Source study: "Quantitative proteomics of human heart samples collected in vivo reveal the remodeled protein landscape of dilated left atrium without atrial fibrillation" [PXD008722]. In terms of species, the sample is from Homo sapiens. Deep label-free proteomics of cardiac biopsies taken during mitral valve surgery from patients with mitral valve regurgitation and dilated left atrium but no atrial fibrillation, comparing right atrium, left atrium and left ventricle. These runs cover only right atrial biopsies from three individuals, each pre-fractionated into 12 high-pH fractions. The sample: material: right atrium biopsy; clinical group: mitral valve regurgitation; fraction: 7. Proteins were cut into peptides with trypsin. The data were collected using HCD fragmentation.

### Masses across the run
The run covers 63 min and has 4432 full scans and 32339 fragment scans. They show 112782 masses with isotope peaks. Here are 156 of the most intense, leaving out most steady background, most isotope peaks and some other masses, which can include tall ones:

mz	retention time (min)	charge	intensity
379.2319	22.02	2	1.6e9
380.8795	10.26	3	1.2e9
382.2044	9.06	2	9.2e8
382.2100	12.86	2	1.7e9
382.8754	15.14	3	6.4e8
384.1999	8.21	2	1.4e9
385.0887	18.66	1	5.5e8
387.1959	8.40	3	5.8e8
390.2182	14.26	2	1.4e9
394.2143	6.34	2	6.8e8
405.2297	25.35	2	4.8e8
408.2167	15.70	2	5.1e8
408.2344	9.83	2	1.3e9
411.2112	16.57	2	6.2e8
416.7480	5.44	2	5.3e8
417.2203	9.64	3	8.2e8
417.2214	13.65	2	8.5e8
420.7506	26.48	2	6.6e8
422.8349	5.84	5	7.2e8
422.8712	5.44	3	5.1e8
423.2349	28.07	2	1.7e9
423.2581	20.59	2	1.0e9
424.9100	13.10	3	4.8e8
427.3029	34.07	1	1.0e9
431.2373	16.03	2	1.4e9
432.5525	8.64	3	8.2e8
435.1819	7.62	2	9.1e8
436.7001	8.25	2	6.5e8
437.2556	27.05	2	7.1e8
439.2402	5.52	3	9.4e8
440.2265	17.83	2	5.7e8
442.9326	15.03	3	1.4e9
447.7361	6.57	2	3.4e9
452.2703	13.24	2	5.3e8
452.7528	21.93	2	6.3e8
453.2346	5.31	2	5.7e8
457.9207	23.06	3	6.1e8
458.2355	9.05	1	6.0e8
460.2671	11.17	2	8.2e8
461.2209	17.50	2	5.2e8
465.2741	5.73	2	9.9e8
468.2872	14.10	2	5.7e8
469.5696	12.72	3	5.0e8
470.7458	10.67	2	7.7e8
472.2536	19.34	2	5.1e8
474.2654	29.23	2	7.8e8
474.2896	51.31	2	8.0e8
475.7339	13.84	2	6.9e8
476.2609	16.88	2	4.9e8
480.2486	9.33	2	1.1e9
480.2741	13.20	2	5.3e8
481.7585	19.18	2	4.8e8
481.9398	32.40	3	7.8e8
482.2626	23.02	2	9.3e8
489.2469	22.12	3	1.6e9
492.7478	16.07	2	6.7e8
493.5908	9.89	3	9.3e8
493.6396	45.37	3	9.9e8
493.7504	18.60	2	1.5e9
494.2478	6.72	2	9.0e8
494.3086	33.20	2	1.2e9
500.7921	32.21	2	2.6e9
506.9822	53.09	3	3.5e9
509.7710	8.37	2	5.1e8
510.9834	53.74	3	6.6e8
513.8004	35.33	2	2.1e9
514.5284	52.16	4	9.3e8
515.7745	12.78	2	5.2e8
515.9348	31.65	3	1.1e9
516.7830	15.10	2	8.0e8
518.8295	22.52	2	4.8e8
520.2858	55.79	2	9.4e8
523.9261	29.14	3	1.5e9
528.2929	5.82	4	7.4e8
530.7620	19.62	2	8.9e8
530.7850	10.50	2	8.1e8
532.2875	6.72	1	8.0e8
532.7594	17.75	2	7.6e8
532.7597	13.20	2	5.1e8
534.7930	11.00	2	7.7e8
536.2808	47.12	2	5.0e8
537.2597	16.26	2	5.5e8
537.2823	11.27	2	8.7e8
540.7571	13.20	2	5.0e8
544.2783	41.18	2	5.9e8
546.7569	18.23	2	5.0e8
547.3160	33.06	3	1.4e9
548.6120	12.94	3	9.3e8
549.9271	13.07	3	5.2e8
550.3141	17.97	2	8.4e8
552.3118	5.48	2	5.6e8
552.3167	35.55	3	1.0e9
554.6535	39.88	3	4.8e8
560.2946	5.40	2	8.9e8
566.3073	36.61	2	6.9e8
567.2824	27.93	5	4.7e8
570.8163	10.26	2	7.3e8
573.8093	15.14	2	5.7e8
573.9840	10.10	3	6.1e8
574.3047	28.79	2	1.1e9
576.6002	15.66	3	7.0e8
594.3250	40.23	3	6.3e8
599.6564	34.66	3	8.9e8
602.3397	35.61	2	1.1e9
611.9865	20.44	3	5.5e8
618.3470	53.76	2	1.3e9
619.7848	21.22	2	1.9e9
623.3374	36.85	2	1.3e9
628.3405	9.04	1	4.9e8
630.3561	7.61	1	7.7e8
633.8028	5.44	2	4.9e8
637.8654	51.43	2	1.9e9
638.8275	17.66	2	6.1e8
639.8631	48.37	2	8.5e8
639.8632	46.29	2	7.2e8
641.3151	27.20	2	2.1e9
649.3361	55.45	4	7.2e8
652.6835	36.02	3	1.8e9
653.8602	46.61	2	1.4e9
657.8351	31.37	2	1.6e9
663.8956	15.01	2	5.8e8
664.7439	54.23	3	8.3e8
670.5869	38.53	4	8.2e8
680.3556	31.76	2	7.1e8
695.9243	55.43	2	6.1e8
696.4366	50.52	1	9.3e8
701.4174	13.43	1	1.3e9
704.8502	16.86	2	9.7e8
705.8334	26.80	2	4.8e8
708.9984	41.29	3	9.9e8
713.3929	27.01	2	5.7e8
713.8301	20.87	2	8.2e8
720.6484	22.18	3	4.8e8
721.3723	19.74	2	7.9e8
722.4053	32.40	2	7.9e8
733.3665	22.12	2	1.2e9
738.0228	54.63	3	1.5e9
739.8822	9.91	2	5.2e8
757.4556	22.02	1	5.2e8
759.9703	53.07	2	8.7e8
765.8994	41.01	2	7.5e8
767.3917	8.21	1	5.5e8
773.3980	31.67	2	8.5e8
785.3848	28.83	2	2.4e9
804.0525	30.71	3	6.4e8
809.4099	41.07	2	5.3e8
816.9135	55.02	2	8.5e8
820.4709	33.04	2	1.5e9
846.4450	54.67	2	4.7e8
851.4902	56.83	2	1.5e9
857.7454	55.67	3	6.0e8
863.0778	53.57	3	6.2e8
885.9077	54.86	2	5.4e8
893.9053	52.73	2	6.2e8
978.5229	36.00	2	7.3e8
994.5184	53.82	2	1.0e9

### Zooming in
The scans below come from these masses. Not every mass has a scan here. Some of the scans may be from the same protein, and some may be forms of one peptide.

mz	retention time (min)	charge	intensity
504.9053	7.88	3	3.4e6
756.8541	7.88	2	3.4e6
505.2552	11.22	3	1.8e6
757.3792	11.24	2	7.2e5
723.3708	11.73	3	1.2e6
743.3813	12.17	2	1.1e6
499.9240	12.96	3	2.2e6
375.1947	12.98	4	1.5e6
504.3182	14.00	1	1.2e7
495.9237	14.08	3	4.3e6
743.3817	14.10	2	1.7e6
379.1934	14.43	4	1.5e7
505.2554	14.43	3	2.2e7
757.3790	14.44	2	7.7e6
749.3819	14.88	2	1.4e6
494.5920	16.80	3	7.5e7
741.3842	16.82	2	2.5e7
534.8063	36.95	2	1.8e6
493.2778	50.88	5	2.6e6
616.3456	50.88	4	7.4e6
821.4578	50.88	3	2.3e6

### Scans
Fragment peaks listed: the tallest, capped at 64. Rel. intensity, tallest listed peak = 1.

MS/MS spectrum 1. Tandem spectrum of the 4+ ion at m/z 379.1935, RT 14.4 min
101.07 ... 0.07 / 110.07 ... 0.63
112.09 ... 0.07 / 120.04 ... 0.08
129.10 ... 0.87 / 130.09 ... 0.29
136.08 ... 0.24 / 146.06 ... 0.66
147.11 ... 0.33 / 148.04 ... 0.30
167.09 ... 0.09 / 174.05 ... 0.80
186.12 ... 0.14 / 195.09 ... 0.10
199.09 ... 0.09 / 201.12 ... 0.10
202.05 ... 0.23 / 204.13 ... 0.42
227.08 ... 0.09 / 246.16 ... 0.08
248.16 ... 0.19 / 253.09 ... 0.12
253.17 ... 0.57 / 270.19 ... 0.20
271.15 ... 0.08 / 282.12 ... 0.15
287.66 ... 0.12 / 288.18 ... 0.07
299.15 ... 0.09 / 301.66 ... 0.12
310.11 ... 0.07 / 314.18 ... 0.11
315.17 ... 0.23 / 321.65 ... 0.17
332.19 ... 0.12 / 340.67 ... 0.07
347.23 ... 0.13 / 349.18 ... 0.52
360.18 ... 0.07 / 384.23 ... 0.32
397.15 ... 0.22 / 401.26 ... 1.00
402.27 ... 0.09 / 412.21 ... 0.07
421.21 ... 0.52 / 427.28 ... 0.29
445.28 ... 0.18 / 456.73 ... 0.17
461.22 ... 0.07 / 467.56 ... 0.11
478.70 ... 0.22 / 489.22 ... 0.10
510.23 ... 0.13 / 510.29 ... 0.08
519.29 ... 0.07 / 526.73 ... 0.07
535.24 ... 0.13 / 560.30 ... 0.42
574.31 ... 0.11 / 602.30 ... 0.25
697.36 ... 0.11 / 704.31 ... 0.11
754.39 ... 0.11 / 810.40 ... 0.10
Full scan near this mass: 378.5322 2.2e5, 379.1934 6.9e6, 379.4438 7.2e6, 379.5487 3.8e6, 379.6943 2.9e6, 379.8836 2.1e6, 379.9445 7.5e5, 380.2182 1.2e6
Peak annotations:
- 147.11: y1 +K
- 204.13: y2 +G
- 332.19: y3 +Q
- 445.28: y4 +L
- 560.30: y5 +D
- 697.36: y6 +H
- 349.18: y6 2+
- 754.39: y7 +G
- 421.21: y8 2+ +S
- 456.73: y9 2+ +A
- 467.56: y12 3+ +RNW(+31.99)
- 270.19: b2 +LR
- 384.23: b3 +N
- 602.30: b4 +W(+31.99)
- 301.66: b4 2+
- 535.24: b9 2+
- 129.10: y1-H2O
- 130.09: y1-NH3
- 186.12: y2-H2O
- 314.18: y3-H2O
- 315.17: y3-NH3
- 340.67: y6-NH3 2+
- 412.21: y8-H2O 2+
- 253.17: b2-NH3
- 526.73: b9-NH3 2+
- 574.31: a4
- 167.09: int(GH-CO)
- 195.09: int(GH)
- 253.09: int(HD)
- 271.15: int(RN)
- 282.12: int(SGH)
- 310.11: int(GHD)
- 397.15: int(SGHD)
- 489.22: int(RNW(+31.99))
- 101.07: immonium Q
- 110.07: immonium H
- 112.09: immonium R-NH3
Interpretation: LRNW(+31.99)ASGHDLQGK - probable
From: NADH dehydrogenase [ubiquinone] 1 alpha subcomplex subunit 7 (NDUFA7, O95182)

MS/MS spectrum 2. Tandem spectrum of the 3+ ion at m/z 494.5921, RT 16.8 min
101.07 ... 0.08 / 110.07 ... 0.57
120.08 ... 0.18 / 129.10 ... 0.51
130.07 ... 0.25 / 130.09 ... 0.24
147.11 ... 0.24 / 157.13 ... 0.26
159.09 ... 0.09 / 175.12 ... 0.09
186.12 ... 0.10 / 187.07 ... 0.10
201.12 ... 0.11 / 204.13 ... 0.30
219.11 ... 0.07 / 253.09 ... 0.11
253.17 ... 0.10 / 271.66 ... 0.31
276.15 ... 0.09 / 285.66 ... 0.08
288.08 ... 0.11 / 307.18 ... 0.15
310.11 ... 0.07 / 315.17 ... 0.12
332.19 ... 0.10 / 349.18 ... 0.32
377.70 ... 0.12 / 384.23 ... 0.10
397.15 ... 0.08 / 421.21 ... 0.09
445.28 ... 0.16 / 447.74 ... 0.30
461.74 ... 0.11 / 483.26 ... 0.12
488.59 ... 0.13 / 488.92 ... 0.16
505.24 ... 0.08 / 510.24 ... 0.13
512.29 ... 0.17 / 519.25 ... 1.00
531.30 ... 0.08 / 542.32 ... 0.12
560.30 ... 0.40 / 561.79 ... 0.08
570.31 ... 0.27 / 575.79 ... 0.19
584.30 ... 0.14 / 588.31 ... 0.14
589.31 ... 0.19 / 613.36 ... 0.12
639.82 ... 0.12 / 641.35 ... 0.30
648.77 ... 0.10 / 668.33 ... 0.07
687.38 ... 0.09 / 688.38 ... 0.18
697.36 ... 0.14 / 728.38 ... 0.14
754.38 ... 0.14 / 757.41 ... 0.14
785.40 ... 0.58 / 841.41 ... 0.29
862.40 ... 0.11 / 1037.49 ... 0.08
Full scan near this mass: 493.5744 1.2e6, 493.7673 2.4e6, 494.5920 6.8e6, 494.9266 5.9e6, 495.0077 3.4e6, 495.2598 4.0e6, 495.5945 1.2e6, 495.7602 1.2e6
Against scan 1, the neutral mass is about 31.99 Da lighter. The peaks in common include that scan's y2, y3, y4, y5, y6, y6 2+, y7 and y8 2+. Shifted by that mass, divided by the ion's charge: that scan's b4 to 570.31, b4 2+ to 285.66, b9 2+ to 519.25.
Peak annotations:
- 147.11: y1 +K
- 204.13: y2 +G
- 332.19: y3 +Q
- 445.28: y4 +L
- 560.30: y5 +D
- 697.36: y6 +H
- 349.18: y6 2+
- 754.38: y7 +G
- 377.70: y7 2+
- 841.41: y8 +S
- 421.21: y8 2+
- 384.23: b3 +LRN
- 570.31: b4 +W
- 285.66: b4 2+
- 641.35: b5 +A
- 728.38: b6 +S
- 785.40: b7 +G
- 461.74: b8 2+ +H
- 1037.49: b9 +D
- 519.25: b9 2+
- 575.79: b10 2+ +L
- 639.82: b11 2+ +Q
- 668.33: b12 2+ +G
- 129.10: y1-H2O
- 130.09: y1-NH3
- 186.12: y2-H2O
- 315.17: y3-NH3
- 253.17: b2-NH3
- 510.24: b9-H2O 2+
- 542.32: a4
- 613.36: a5
- 757.41: a7
- 488.59: p-H2O 3+
- 488.92: p-NH3 3+
- 253.09: int(HD)
- 310.11: int(GHD)
- 397.15: int(SGHD)
- 101.07: immonium Q
- 110.07: immonium H
- 159.09: immonium W
Interpretation: LRNWASGHDLQGK - secure
From: NADH dehydrogenase [ubiquinone] 1 alpha subcomplex subunit 7 (NDUFA7, O95182)

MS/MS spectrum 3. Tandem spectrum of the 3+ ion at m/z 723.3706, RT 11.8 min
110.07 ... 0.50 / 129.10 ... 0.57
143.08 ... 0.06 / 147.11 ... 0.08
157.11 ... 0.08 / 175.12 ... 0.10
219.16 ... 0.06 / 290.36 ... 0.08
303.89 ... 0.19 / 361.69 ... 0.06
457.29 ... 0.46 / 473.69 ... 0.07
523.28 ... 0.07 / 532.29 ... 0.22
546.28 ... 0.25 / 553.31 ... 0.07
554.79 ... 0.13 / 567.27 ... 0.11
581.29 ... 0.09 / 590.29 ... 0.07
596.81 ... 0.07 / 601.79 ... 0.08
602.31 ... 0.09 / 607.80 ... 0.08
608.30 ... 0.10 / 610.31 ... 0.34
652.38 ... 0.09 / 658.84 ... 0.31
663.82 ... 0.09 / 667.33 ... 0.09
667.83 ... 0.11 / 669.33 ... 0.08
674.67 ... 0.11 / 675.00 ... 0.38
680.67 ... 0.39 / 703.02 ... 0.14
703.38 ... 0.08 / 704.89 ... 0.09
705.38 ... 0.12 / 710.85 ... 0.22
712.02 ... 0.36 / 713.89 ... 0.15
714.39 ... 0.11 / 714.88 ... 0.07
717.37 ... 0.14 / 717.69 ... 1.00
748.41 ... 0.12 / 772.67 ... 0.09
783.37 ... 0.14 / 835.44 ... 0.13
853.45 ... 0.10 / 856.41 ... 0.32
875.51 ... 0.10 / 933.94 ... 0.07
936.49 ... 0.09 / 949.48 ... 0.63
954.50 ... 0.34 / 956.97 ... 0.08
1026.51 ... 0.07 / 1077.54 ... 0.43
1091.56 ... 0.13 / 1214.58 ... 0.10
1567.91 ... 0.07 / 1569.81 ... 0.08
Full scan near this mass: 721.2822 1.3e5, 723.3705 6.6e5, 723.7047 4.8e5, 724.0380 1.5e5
Peak annotations:
- 147.11: y1 +K
- 457.29: y4 +PGR
- 748.41: y6 +YQ
- 835.44: y7 +S
- 949.48: y8 +N
- 1077.54: y9 +Q
- 1214.58: y10 +H
- 607.80: y10 2+
- 956.97: y17 2+
- 553.31: b5
- 652.38: b6 +V
- 853.45: b8 +SN
- 954.50: b9 +T
- 1091.56: b10 +H
- 546.28: b10 2+
- 610.31: b11 2+ +Q
- 667.33: b12 2+ +N
- 710.85: b13 2+ +S
- 856.41: b15 2+ +YQ
- 129.10: y1-H2O
- 361.69: b7-NH3 2+
- 936.49: b9-H2O
- 601.79: b11-NH3 2+
- 783.37: b14-H2O 2+
- 717.37: p-H2O 3+
- 717.69: p-NH3 3+
- 110.07: immonium H
- 608.30: y10 2+ isotope
- 667.83: b12 2+ isotope
Interpretation: RVPAEVSNTHQNSYQPGRK - secure
From: Cardiac-enriched FHL2-interacting protein (CEFIP, Q711Q0)

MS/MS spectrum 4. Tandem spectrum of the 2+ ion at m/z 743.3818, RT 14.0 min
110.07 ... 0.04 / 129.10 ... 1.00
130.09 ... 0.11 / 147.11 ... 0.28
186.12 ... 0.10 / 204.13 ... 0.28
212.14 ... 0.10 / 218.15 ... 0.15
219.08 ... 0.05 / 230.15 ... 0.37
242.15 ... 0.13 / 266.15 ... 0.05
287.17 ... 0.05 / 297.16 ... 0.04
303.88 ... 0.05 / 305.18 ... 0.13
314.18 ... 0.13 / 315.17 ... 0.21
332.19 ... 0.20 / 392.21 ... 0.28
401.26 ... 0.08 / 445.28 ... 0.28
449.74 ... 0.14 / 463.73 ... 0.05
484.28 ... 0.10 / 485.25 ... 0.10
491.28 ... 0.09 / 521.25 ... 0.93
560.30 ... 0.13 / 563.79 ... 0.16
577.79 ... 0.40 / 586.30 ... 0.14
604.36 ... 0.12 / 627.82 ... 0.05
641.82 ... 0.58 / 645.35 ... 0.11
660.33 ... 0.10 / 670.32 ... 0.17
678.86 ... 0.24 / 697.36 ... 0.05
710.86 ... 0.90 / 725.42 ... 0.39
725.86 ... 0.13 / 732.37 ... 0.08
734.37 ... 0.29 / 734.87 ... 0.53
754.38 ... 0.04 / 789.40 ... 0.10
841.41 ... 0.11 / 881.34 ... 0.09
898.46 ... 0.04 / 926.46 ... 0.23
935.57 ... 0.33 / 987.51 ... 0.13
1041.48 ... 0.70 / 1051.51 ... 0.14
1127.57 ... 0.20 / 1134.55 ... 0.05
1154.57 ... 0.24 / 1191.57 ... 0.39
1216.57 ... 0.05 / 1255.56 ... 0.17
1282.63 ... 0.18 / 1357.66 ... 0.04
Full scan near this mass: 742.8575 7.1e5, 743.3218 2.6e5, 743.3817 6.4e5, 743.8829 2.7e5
Relative to scan 2, the neutral mass is about 3.99 Da heavier. Shared peaks include that scan's y1, y2, y3, y4, y5, y6, y7 and y8. Shifted by that mass, divided by the ion's charge: that scan's b5 to 645.35, b6 to 732.37, b7 to 789.40, b8 2+ to 463.73, b9 to 1041.48.
Peak annotations:
- 147.11: y1 +K
- 204.13: y2 +G
- 332.19: y3 +Q
- 445.28: y4 +L
- 560.30: y5 +D
- 697.36: y6 +H
- 754.38: y7 +G
- 841.41: y8 +S
- 1216.57: y11 +NW(+3.99)A
- 645.35: b5
- 732.37: b6 +S
- 789.40: b7 +G
- 926.46: b8 +H
- 463.73: b8 2+
- 1041.48: b9 +D
- 521.25: b9 2+
- 1154.57: b10 +L
- 577.79: b10 2+
- 1282.63: b11 +Q
- 641.82: b11 2+
- 670.32: b12 2+ +G
- 129.10: y1-H2O
- 130.09: y1-NH3
- 186.12: y2-H2O
- 314.18: y3-H2O
- 315.17: y3-NH3
- 898.46: a8
- 734.37: p-H2O 2+
- 734.87: p-NH3 2+
- 242.15: int(LQ)
- 110.07: immonium H
Interpretation: LRNW(+3.99)ASGHDLQGK - probable
From: NADH dehydrogenase [ubiquinone] 1 alpha subcomplex subunit 7 (NDUFA7, O95182)

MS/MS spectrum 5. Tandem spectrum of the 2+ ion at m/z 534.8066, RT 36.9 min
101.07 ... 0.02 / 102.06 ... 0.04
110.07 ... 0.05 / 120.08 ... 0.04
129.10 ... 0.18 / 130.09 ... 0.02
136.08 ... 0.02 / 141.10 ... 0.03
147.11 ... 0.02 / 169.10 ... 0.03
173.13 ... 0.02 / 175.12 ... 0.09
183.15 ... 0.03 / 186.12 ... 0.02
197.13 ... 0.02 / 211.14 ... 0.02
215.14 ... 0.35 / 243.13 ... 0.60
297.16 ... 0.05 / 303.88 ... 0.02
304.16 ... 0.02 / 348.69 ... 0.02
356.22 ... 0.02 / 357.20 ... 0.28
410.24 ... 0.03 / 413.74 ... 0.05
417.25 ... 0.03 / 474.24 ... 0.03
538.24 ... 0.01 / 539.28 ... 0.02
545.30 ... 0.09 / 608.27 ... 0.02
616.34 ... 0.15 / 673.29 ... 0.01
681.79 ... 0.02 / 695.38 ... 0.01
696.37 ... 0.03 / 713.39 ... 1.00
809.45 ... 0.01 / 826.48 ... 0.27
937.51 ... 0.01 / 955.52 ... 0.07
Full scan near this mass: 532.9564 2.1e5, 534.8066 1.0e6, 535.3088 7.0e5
Peak annotations:
- 175.12: y1 +R
- 304.16: y2 +E
- 417.25: y3 +L
- 545.30: y4 +Q
- 616.34: y5 +A
- 713.39: y6 +P
- 357.20: y6 2+
- 826.48: y7 +L
- 413.74: y7 2+
- 955.52: y8 +E
- 243.13: b2 +LE
- 356.22: b3 +L
- 695.38: y6-H2O
- 696.37: y6-NH3
- 348.69: y6-NH3 2+
- 809.45: y7-NH3
- 937.51: y8-H2O
- 215.14: a2
- 141.10: int(PA-CO)
- 169.10: int(PA)
- 183.15: int(LP-CO)
- 211.14: int(LP)
- 297.16: int(PAQ)
- 410.24: int(LPAQ)
- 539.28: int(PAQLE)
- 101.07: immonium Q
- 102.06: immonium E
Interpretation: LELPAQLER - secure
From: Cardiac-enriched FHL2-interacting protein (CEFIP, Q711Q0)

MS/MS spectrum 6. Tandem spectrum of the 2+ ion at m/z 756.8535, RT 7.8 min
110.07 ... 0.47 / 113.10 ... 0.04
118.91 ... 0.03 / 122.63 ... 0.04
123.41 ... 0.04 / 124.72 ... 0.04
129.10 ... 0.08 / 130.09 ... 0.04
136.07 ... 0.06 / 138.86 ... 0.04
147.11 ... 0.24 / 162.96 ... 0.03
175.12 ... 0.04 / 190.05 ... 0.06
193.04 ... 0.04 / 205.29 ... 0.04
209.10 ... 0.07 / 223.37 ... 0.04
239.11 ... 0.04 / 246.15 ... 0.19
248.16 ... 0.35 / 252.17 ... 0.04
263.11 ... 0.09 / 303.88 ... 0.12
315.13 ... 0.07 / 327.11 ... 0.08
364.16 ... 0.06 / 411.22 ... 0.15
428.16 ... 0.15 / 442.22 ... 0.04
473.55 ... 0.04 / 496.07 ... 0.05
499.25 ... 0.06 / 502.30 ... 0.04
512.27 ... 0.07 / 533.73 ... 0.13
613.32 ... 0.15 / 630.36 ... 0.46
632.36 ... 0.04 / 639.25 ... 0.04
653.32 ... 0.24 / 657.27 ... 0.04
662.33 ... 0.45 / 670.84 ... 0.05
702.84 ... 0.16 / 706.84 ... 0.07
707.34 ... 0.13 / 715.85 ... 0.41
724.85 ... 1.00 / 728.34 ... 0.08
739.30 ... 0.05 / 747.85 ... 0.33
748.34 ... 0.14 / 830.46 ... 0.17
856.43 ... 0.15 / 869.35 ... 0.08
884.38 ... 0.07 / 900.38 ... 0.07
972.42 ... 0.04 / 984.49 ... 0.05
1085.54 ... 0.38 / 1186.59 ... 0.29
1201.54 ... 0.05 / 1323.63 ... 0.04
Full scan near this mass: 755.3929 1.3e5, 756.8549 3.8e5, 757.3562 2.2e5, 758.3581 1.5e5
Peak annotations:
- 147.11: y1 +K
- 248.16: y2 +T
- 411.22: y3 +Y
- 512.27: y4 +T
- 613.32: y5 +T
- 728.34: y6 +D
- 856.43: y7 +K
- 984.49: y8 +Q
- 1085.54: y9 +T
- 1186.59: y10 +T
- 1323.63: y11 +H
- 662.33: y11 2+
- 190.05: b1 +(+42.01)-M(+15.99)
- 327.11: b2 +H
- 428.16: b3 +T
- 657.27: b5 +TQ
- 900.38: b7 +KD
- 129.10: y1-H2O
- 130.09: y1-NH3
- 653.32: y11-H2O 2+
- 263.11: b2-CH4SO
- 364.16: b3-CH4SO
- 639.25: b5-H2O
- 1201.54: b10-CH4SO
- 724.85: p-CH4SO 2+
- 747.85: p-H2O 2+
- 748.34: p-NH3 2+
- 239.11: int(HT)
- 110.07: immonium H
- 136.07: immonium Y
Interpretation: (+42.01)-M(+15.99)HTTQKDTTYTK - secure
From: RNA-binding protein 24 (RBM24, Q9BX46)

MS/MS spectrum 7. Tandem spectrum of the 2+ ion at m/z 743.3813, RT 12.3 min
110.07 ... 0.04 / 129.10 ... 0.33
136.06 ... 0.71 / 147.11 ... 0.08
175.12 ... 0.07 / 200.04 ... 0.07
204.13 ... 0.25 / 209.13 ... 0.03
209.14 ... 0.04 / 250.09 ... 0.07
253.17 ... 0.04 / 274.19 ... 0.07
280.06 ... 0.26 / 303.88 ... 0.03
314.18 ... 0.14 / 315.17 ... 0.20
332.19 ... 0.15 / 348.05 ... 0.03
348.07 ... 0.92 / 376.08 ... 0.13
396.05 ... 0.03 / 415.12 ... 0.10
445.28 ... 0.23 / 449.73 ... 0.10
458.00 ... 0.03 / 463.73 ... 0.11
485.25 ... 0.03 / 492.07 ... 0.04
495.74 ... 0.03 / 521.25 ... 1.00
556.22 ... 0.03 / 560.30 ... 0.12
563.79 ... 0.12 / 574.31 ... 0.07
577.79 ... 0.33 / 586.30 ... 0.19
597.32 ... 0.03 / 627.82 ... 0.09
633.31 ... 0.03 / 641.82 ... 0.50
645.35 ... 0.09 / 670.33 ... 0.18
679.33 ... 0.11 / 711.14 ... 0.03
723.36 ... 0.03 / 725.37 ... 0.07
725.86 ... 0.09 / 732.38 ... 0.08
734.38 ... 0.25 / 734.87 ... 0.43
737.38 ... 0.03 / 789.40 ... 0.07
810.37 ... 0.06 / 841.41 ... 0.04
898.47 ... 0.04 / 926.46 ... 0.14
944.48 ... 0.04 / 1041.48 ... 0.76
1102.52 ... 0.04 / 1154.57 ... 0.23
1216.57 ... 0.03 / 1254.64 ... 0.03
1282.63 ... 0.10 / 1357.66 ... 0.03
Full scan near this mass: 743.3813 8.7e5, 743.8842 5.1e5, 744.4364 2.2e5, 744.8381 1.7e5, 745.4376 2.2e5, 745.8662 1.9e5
The same precursor as scan 4, but 2 min earlier. Recurring here: that scan's b12 2+, y1, y2, y3, y4, y5, y8 and y11.
Peak annotations:
- 147.11: y1 +K
- 204.13: y2 +G
- 332.19: y3 +Q
- 445.28: y4 +L
- 560.30: y5 +D
- 841.41: y8 +SGH
- 1102.52: y10 +W(+3.99)A
- 1216.57: y11 +N
- 574.31: b4
- 645.35: b5 +A
- 732.38: b6 +S
- 789.40: b7 +G
- 926.46: b8 +H
- 463.73: b8 2+
- 1041.48: b9 +D
- 521.25: b9 2+
- 1154.57: b10 +L
- 577.79: b10 2+
- 1282.63: b11 +Q
- 641.82: b11 2+
- 670.33: b12 2+ +G
- 129.10: y1-H2O
- 314.18: y3-H2O
- 315.17: y3-NH3
- 253.17: b2-NH3
- 898.47: a8
- 734.38: p-H2O 2+
- 734.87: p-NH3 2+
- 110.07: immonium H
Interpretation: LRNW(+3.99)ASGHDLQGK - probable
From: NADH dehydrogenase [ubiquinone] 1 alpha subcomplex subunit 7 (NDUFA7, O95182)

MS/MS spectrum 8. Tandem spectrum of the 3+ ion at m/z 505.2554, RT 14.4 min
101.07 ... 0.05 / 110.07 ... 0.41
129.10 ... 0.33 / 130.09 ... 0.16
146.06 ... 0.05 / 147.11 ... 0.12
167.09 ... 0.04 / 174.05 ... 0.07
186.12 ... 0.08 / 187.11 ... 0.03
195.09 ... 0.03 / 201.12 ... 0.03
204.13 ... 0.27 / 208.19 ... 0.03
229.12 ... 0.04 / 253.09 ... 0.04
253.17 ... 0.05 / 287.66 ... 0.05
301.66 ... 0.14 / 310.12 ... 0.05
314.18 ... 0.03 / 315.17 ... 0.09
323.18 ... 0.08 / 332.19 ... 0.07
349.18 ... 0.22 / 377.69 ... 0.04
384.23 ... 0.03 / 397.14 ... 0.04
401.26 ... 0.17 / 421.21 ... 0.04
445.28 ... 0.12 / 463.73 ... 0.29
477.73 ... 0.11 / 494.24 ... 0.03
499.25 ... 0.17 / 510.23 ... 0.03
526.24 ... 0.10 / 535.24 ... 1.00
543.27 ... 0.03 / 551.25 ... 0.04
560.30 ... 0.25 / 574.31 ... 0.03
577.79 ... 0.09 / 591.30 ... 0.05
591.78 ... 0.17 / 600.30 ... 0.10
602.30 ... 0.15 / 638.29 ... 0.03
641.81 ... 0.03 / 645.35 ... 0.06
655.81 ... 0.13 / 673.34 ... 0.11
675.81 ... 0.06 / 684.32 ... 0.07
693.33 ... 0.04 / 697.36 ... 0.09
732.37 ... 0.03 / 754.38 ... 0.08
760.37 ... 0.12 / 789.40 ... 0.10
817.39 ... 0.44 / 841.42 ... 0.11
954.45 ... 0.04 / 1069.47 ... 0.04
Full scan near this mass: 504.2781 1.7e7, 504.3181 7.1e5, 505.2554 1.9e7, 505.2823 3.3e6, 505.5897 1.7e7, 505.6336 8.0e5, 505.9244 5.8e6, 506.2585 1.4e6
Same neutral mass as scan 1, in a different charge state and at about the same time. Recurring here: that scan's y2, y3, y4, y5, y6, y6 2+, y7 and y8 2+.
Peak annotations:
- 147.11: y1 +K
- 204.13: y2 +G
- 332.19: y3 +Q
- 445.28: y4 +L
- 560.30: y5 +D
- 697.36: y6 +H
- 349.18: y6 2+
- 754.38: y7 +G
- 377.69: y7 2+
- 841.42: y8 +S
- 421.21: y8 2+
- 384.23: b3 +LRN
- 602.30: b4 +W(+31.99)
- 301.66: b4 2+
- 673.34: b5 +A
- 760.37: b6 +S
- 817.39: b7 +G
- 954.45: b8 +H
- 477.73: b8 2+
- 1069.47: b9 +D
- 535.24: b9 2+
- 591.78: b10 2+ +L
- 655.81: b11 2+ +Q
- 684.32: b12 2+ +G
- 129.10: y1-H2O
- 130.09: y1-NH3
- 186.12: y2-H2O
- 187.11: y2-NH3
- 314.18: y3-H2O
- 315.17: y3-NH3
- 543.27: y5-NH3
- 253.17: b2-NH3
- 526.24: b9-H2O 2+
- 675.81: b12-NH3 2+
- 574.31: a4
- 645.35: a5
- 732.37: a6
- 789.40: a7
- 499.25: p-H2O 3+
- 167.09: int(GH-CO)
- 195.09: int(GH)
- 201.12: int(DL-CO)
- 229.12: int(DL)
- 253.09: int(HD)
- 310.12: int(GHD)
- 397.14: int(SGHD)
- 494.24: int(HDLQ)
- 101.07: immonium Q
- 110.07: immonium H
Interpretation: LRNW(+31.99)ASGHDLQGK - probable
From: NADH dehydrogenase [ubiquinone] 1 alpha subcomplex subunit 7 (NDUFA7, O95182)

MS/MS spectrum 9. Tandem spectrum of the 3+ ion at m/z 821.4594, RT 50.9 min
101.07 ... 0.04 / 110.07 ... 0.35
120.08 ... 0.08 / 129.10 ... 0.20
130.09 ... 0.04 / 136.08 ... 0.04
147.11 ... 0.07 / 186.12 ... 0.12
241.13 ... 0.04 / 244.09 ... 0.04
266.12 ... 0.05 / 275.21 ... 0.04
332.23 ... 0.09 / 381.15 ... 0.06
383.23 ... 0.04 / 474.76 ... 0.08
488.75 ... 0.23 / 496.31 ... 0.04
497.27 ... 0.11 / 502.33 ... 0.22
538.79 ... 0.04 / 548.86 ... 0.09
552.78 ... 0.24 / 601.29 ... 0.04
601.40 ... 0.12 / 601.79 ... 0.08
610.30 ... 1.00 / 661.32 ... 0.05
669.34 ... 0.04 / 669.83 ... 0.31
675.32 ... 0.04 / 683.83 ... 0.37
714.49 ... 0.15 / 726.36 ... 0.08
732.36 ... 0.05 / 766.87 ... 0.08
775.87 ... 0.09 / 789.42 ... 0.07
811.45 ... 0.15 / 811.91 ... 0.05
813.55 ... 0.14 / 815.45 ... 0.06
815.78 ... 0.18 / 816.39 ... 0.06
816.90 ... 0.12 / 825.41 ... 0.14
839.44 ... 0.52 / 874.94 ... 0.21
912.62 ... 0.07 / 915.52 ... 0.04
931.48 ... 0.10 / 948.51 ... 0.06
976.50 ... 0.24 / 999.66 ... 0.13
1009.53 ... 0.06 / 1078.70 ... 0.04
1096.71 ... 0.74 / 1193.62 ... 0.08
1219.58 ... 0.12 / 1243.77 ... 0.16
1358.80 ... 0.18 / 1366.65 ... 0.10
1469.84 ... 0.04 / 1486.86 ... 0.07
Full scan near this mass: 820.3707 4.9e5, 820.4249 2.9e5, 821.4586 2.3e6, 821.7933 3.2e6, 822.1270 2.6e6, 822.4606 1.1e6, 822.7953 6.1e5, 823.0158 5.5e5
Peak annotations:
- 147.11: y1 +K
- 275.21: y2 +K
- 332.23: y3 +G
- 502.33: y5 +GL
- 601.40: y6 +V
- 714.49: y7 +L
- 813.55: y8 +V
- 912.62: y9 +V
- 999.66: y10 +S
- 1096.71: y11 +P
- 548.86: y11 2+
- 1243.77: y12 +F
- 1358.80: y13 +D
- 1486.86: y14 +Q
- 669.34: b5
- 726.36: b6 +G
- 839.44: b7 +L
- 976.50: b8 +H
- 488.75: b8 2+
- 552.78: b9 2+ +Q
- 1219.58: b10 +D
- 610.30: b10 2+
- 1366.65: b11 +F
- 683.83: b11 2+
- 732.36: b12 2+ +P
- 775.87: b13 2+ +S
- 825.41: b14 2+ +V
- 874.94: b15 2+ +V
- 931.48: b16 2+ +L
- 1009.53: b18 2+ +VG
- 129.10: y1-H2O
- 130.09: y1-NH3
- 1078.70: y11-H2O
- 1469.84: y14-NH3
- 241.13: b2-NH3
- 601.29: b10-H2O 2+
- 601.79: b10-NH3 2+
- 675.32: b11-NH3 2+
- 766.87: b13-H2O 2+
- 816.39: b14-H2O 2+
- 816.90: b14-NH3 2+
- 811.45: a7
- 815.45: p-H2O 3+
- 815.78: p-NH3 3+
- 186.12: int(GK)
- 244.09: int(QD)
- 266.12: int(HQ)
- 381.15: int(HQD)
- 383.23: int(PSVV)
- 496.31: int(PSVVL)
- 101.07: immonium Q
- 110.07: immonium H
- 120.08: immonium F
- 136.08: immonium Y
Interpretation: TRTFYGLHQDFPSVVLVGLGKK - secure
From: Cytosol aminopeptidase (LAP3, P28838)

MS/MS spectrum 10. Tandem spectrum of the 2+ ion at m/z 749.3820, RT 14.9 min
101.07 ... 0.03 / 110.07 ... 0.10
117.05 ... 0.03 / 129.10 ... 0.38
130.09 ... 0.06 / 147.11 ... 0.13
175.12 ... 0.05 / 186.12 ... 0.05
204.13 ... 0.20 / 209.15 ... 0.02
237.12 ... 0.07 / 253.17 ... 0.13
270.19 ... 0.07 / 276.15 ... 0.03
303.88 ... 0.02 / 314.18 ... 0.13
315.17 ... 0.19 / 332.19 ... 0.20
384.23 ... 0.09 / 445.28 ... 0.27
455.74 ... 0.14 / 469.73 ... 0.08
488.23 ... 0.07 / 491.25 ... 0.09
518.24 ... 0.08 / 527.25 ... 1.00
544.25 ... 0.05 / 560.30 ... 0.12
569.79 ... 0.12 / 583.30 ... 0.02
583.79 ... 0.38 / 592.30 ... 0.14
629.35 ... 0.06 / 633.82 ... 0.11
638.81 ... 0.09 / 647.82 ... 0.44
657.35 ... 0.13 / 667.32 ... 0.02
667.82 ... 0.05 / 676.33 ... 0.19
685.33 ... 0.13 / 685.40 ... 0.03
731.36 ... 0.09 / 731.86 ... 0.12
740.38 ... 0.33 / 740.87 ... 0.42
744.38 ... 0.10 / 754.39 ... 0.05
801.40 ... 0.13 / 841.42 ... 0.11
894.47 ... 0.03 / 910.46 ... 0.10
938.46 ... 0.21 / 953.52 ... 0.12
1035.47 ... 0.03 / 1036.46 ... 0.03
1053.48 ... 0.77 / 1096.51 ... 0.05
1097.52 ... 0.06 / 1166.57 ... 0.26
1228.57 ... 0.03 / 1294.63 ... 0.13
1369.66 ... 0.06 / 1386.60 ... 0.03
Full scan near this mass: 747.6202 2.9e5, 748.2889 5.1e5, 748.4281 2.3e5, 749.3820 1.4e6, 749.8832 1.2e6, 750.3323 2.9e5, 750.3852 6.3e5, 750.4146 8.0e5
Against scan 2, the neutral mass is about 15.99 Da heavier. Shared peaks include that scan's b3, y1, y2, y3, y4, y5, y7 and y8. Shifted by that mass, divided by the ion's charge: scan 2's b5 to 657.35, b6 to 744.38, b7 to 801.40, b8 2+ to 469.73, b9 to 1053.48.
Peak annotations:
- 147.11: y1 +K
- 204.13: y2 +G
- 332.19: y3 +Q
- 445.28: y4 +L
- 560.30: y5 +D
- 754.39: y7 +GH
- 841.42: y8 +S
- 1228.57: y11 +NW(+15.99)A
- 270.19: b2 +LR
- 384.23: b3 +N
- 657.35: b5 +W(+15.99)A
- 744.38: b6 +S
- 801.40: b7 +G
- 938.46: b8 +H
- 469.73: b8 2+
- 1053.48: b9 +D
- 527.25: b9 2+
- 1166.57: b10 +L
- 583.79: b10 2+
- 1294.63: b11 +Q
- 647.82: b11 2+
- 676.33: b12 2+ +G
- 129.10: y1-H2O
- 130.09: y1-NH3
- 186.12: y2-H2O
- 314.18: y3-H2O
- 315.17: y3-NH3
- 1096.51: y10-H2O
- 253.17: b2-NH3
- 1035.47: b9-H2O
- 1036.46: b9-NH3
- 518.24: b9-H2O 2+
- 638.81: b11-H2O 2+
- 667.32: b12-H2O 2+
- 667.82: b12-NH3 2+
- 629.35: a5
- 910.46: a8
- 740.38: p-H2O 2+
- 740.87: p-NH3 2+
- 101.07: immonium Q
- 110.07: immonium H
- 1097.52: y10-H2O isotope
Interpretation: LRNW(+15.99)ASGHDLQGK - favoured
From: NADH dehydrogenase [ubiquinone] 1 alpha subcomplex subunit 7 (NDUFA7, O95182), if the peptide is right

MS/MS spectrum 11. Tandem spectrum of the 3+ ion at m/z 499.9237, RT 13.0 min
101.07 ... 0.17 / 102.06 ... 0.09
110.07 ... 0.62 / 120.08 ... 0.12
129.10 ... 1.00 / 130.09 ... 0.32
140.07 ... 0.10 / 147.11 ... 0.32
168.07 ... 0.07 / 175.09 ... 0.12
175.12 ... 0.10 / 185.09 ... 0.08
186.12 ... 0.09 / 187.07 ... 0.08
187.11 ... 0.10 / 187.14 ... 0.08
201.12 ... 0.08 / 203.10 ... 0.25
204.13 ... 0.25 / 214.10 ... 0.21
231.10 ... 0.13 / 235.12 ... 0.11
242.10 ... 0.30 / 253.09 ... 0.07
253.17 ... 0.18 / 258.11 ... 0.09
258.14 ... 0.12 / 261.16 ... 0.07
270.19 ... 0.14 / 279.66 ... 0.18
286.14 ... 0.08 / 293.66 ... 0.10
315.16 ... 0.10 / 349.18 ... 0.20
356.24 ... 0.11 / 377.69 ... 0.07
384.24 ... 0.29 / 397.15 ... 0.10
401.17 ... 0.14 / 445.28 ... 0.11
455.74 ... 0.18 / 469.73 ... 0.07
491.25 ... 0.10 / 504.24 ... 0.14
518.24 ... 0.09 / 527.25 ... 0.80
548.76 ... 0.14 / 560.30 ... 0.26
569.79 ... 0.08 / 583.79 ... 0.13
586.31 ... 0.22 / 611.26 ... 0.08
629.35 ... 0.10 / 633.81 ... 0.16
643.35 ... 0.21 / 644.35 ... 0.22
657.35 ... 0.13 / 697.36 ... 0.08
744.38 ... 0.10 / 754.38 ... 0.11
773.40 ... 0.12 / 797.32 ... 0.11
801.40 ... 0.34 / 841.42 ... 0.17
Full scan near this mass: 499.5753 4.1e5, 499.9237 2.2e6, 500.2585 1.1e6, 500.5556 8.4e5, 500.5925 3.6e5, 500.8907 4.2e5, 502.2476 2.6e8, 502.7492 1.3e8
Compared with scan 2, the neutral mass is about 15.99 Da heavier. The peaks in common include scan 2's y2, y4, y5, y6, y6 2+, y7, y7 2+ and y8. Shifted by that mass, divided by the ion's charge: that scan's b4 to 586.31, b4 2+ to 293.66, b5 to 657.35, b6 to 744.38, b7 to 801.40.
Peak annotations:
- 147.11: y1 +K
- 204.13: y2 +G
- 445.28: y4 +LQ
- 560.30: y5 +D
- 697.36: y6 +H
- 349.18: y6 2+
- 754.38: y7 +G
- 377.69: y7 2+
- 841.42: y8 +S
- 270.19: b2 +LR
- 384.24: b3 +N
- 586.31: b4 +W(+15.99)
- 293.66: b4 2+
- 657.35: b5 +A
- 744.38: b6 +S
- 801.40: b7 +G
- 469.73: b8 2+ +H
- 527.25: b9 2+ +D
- 583.79: b10 2+ +L
- 129.10: y1-H2O
- 130.09: y1-NH3
- 186.12: y2-H2O
- 187.11: y2-NH3
- 315.16: y3-NH3
- 548.76: y10-H2O 2+
- 253.17: b2-NH3
- 518.24: b9-H2O 2+
- 356.24: a3
- 629.35: a5
- 773.40: a7
- 253.09: int(HD)
- 397.15: int(SGHD)
- 101.07: immonium Q
- 110.07: immonium H
Interpretation: LRNW(+15.99)ASGHDLQGK - probable
From: NADH dehydrogenase [ubiquinone] 1 alpha subcomplex subunit 7 (NDUFA7, O95182)

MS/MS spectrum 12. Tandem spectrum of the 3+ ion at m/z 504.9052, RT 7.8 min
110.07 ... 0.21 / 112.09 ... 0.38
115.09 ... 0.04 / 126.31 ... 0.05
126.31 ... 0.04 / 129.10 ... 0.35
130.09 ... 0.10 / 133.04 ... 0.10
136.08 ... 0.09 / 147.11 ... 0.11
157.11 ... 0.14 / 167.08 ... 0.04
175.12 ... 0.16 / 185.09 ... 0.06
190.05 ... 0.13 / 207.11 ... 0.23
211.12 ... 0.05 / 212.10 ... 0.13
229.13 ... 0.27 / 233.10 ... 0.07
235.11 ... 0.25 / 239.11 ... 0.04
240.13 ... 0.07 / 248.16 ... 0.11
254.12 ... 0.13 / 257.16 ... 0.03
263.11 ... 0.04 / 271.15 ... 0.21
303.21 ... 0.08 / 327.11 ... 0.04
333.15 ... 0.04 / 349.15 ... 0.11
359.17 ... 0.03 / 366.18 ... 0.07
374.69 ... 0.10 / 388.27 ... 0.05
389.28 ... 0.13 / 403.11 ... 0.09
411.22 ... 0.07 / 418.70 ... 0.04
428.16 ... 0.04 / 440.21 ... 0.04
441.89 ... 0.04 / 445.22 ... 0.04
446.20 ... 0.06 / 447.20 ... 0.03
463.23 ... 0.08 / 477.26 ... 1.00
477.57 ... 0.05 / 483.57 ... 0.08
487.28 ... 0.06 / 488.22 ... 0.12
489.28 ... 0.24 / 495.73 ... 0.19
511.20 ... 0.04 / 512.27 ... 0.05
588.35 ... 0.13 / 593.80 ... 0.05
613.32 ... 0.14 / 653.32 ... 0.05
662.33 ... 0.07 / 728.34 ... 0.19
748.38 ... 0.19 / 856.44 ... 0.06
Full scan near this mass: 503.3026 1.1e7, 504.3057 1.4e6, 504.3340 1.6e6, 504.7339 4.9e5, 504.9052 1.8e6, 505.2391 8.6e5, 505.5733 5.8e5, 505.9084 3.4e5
Same neutral mass as scan 6, in a different charge state and at about the same time. Shared peaks include that scan's y1, y2, y3, y4, y5, y6, y7 and y11 2+.
Peak annotations:
- 147.11: y1 +K
- 248.16: y2 +T
- 411.22: y3 +Y
- 512.27: y4 +T
- 613.32: y5 +T
- 728.34: y6 +D
- 856.44: y7 +K
- 593.80: y10 2+ +TTQ
- 662.33: y11 2+ +H
- 441.89: y11 3+
- 190.05: b1 +(+42.01)-M(+15.99)
- 327.11: b2 +H
- 428.16: b3 +T
- 129.10: y1-H2O
- 130.09: y1-NH3
- 653.32: y11-H2O 2+
- 263.11: b2-CH4SO
- 511.20: b4-H2O
- 483.57: p-CH4SO 3+
- 110.07: immonium H
- 136.08: immonium Y
Interpretation: (+42.01)-M(+15.99)HTTQKDTTYTK - secure
From: RNA-binding protein 24 (RBM24, Q9BX46)

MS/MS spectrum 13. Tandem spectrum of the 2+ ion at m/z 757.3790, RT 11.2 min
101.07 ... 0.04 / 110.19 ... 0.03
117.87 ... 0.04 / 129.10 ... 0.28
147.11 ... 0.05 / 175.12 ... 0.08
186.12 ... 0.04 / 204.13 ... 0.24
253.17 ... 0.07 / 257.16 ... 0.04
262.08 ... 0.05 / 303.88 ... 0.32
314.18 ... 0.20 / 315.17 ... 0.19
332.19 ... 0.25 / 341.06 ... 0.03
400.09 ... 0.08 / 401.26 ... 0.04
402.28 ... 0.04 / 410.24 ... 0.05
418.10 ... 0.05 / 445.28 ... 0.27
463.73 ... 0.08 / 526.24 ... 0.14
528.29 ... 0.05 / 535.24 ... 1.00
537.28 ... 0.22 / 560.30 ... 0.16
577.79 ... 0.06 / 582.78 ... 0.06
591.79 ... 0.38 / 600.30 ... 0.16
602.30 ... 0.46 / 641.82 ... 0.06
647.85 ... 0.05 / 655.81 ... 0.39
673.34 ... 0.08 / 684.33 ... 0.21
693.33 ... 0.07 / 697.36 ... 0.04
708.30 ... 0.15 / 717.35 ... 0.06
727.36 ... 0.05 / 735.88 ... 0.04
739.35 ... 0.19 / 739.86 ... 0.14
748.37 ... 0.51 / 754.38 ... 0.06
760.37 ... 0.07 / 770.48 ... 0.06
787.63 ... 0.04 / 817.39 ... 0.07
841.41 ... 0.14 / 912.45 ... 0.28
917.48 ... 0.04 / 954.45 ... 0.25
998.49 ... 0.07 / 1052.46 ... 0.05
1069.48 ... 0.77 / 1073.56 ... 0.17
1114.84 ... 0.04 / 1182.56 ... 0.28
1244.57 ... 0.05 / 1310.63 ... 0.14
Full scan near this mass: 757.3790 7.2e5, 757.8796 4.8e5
Same neutral mass as scan 8, in a different charge state, but 3 min earlier. The peaks in common include scan 8's y1, y2, y3, y4, y5, y6, y7 and y8.
Peak annotations:
- 147.11: y1 +K
- 204.13: y2 +G
- 332.19: y3 +Q
- 445.28: y4 +L
- 560.30: y5 +D
- 697.36: y6 +H
- 754.38: y7 +G
- 841.41: y8 +S
- 912.45: y9 +A
- 1244.57: y11 +NW(+31.99)
- 602.30: b4
- 673.34: b5 +A
- 760.37: b6 +S
- 817.39: b7 +G
- 954.45: b8 +H
- 1069.48: b9 +D
- 535.24: b9 2+
- 1182.56: b10 +L
- 591.79: b10 2+
- 1310.63: b11 +Q
- 655.81: b11 2+
- 684.33: b12 2+ +G
- 129.10: y1-H2O
- 186.12: y2-H2O
- 314.18: y3-H2O
- 315.17: y3-NH3
- 253.17: b2-NH3
- 1052.46: b9-NH3
- 526.24: b9-H2O 2+
- 582.78: b10-H2O 2+
- 748.37: p-H2O 2+
- 101.07: immonium Q
Interpretation: LRNW(+31.99)ASGHDLQGK - probable
From: NADH dehydrogenase [ubiquinone] 1 alpha subcomplex subunit 7 (NDUFA7, O95182)

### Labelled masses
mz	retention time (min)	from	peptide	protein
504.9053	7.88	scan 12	(+42.01)-M(+15.99)HTTQKDTTYTK	RBM24
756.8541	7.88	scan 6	(+42.01)-M(+15.99)HTTQKDTTYTK	RBM24
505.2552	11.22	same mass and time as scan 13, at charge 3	LRNW(+31.99)ASGHDLQGK	NDUFA7
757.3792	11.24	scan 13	LRNW(+31.99)ASGHDLQGK	NDUFA7
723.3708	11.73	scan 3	RVPAEVSNTHQNSYQPGRK	CEFIP
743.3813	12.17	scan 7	LRNW(+3.99)ASGHDLQGK	NDUFA7
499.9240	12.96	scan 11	LRNW(+15.99)ASGHDLQGK	NDUFA7
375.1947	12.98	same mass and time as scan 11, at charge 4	LRNW(+15.99)ASGHDLQGK	NDUFA7
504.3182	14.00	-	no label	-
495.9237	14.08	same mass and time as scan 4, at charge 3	LRNW(+3.99)ASGHDLQGK	NDUFA7
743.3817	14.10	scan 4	LRNW(+3.99)ASGHDLQGK	NDUFA7
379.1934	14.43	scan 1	LRNW(+31.99)ASGHDLQGK	NDUFA7
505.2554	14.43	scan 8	LRNW(+31.99)ASGHDLQGK	NDUFA7
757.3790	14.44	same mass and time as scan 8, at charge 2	LRNW(+31.99)ASGHDLQGK	NDUFA7
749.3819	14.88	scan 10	LRNW(+15.99)ASGHDLQGK (uncertain)	NDUFA7, if the peptide is right
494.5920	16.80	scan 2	LRNWASGHDLQGK	NDUFA7
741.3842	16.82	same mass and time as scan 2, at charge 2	LRNWASGHDLQGK	NDUFA7
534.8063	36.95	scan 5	LELPAQLER	CEFIP
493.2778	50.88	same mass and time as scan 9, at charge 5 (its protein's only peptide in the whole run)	TRTFYGLHQDFPSVVLVGLGKK	LAP3 (rests on one peptide)
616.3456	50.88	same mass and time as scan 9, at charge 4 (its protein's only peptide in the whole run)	TRTFYGLHQDFPSVVLVGLGKK	LAP3 (rests on one peptide)
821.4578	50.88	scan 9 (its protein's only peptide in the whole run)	TRTFYGLHQDFPSVVLVGLGKK	LAP3 (rests on one peptide)

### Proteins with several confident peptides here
- Scans 3 and 5: 2 peptides of Cardiac-enriched FHL2-interacting protein (CEFIP, Q711Q0). These scans cover residues 197-215 and 1157-1165 of its 1435 residues.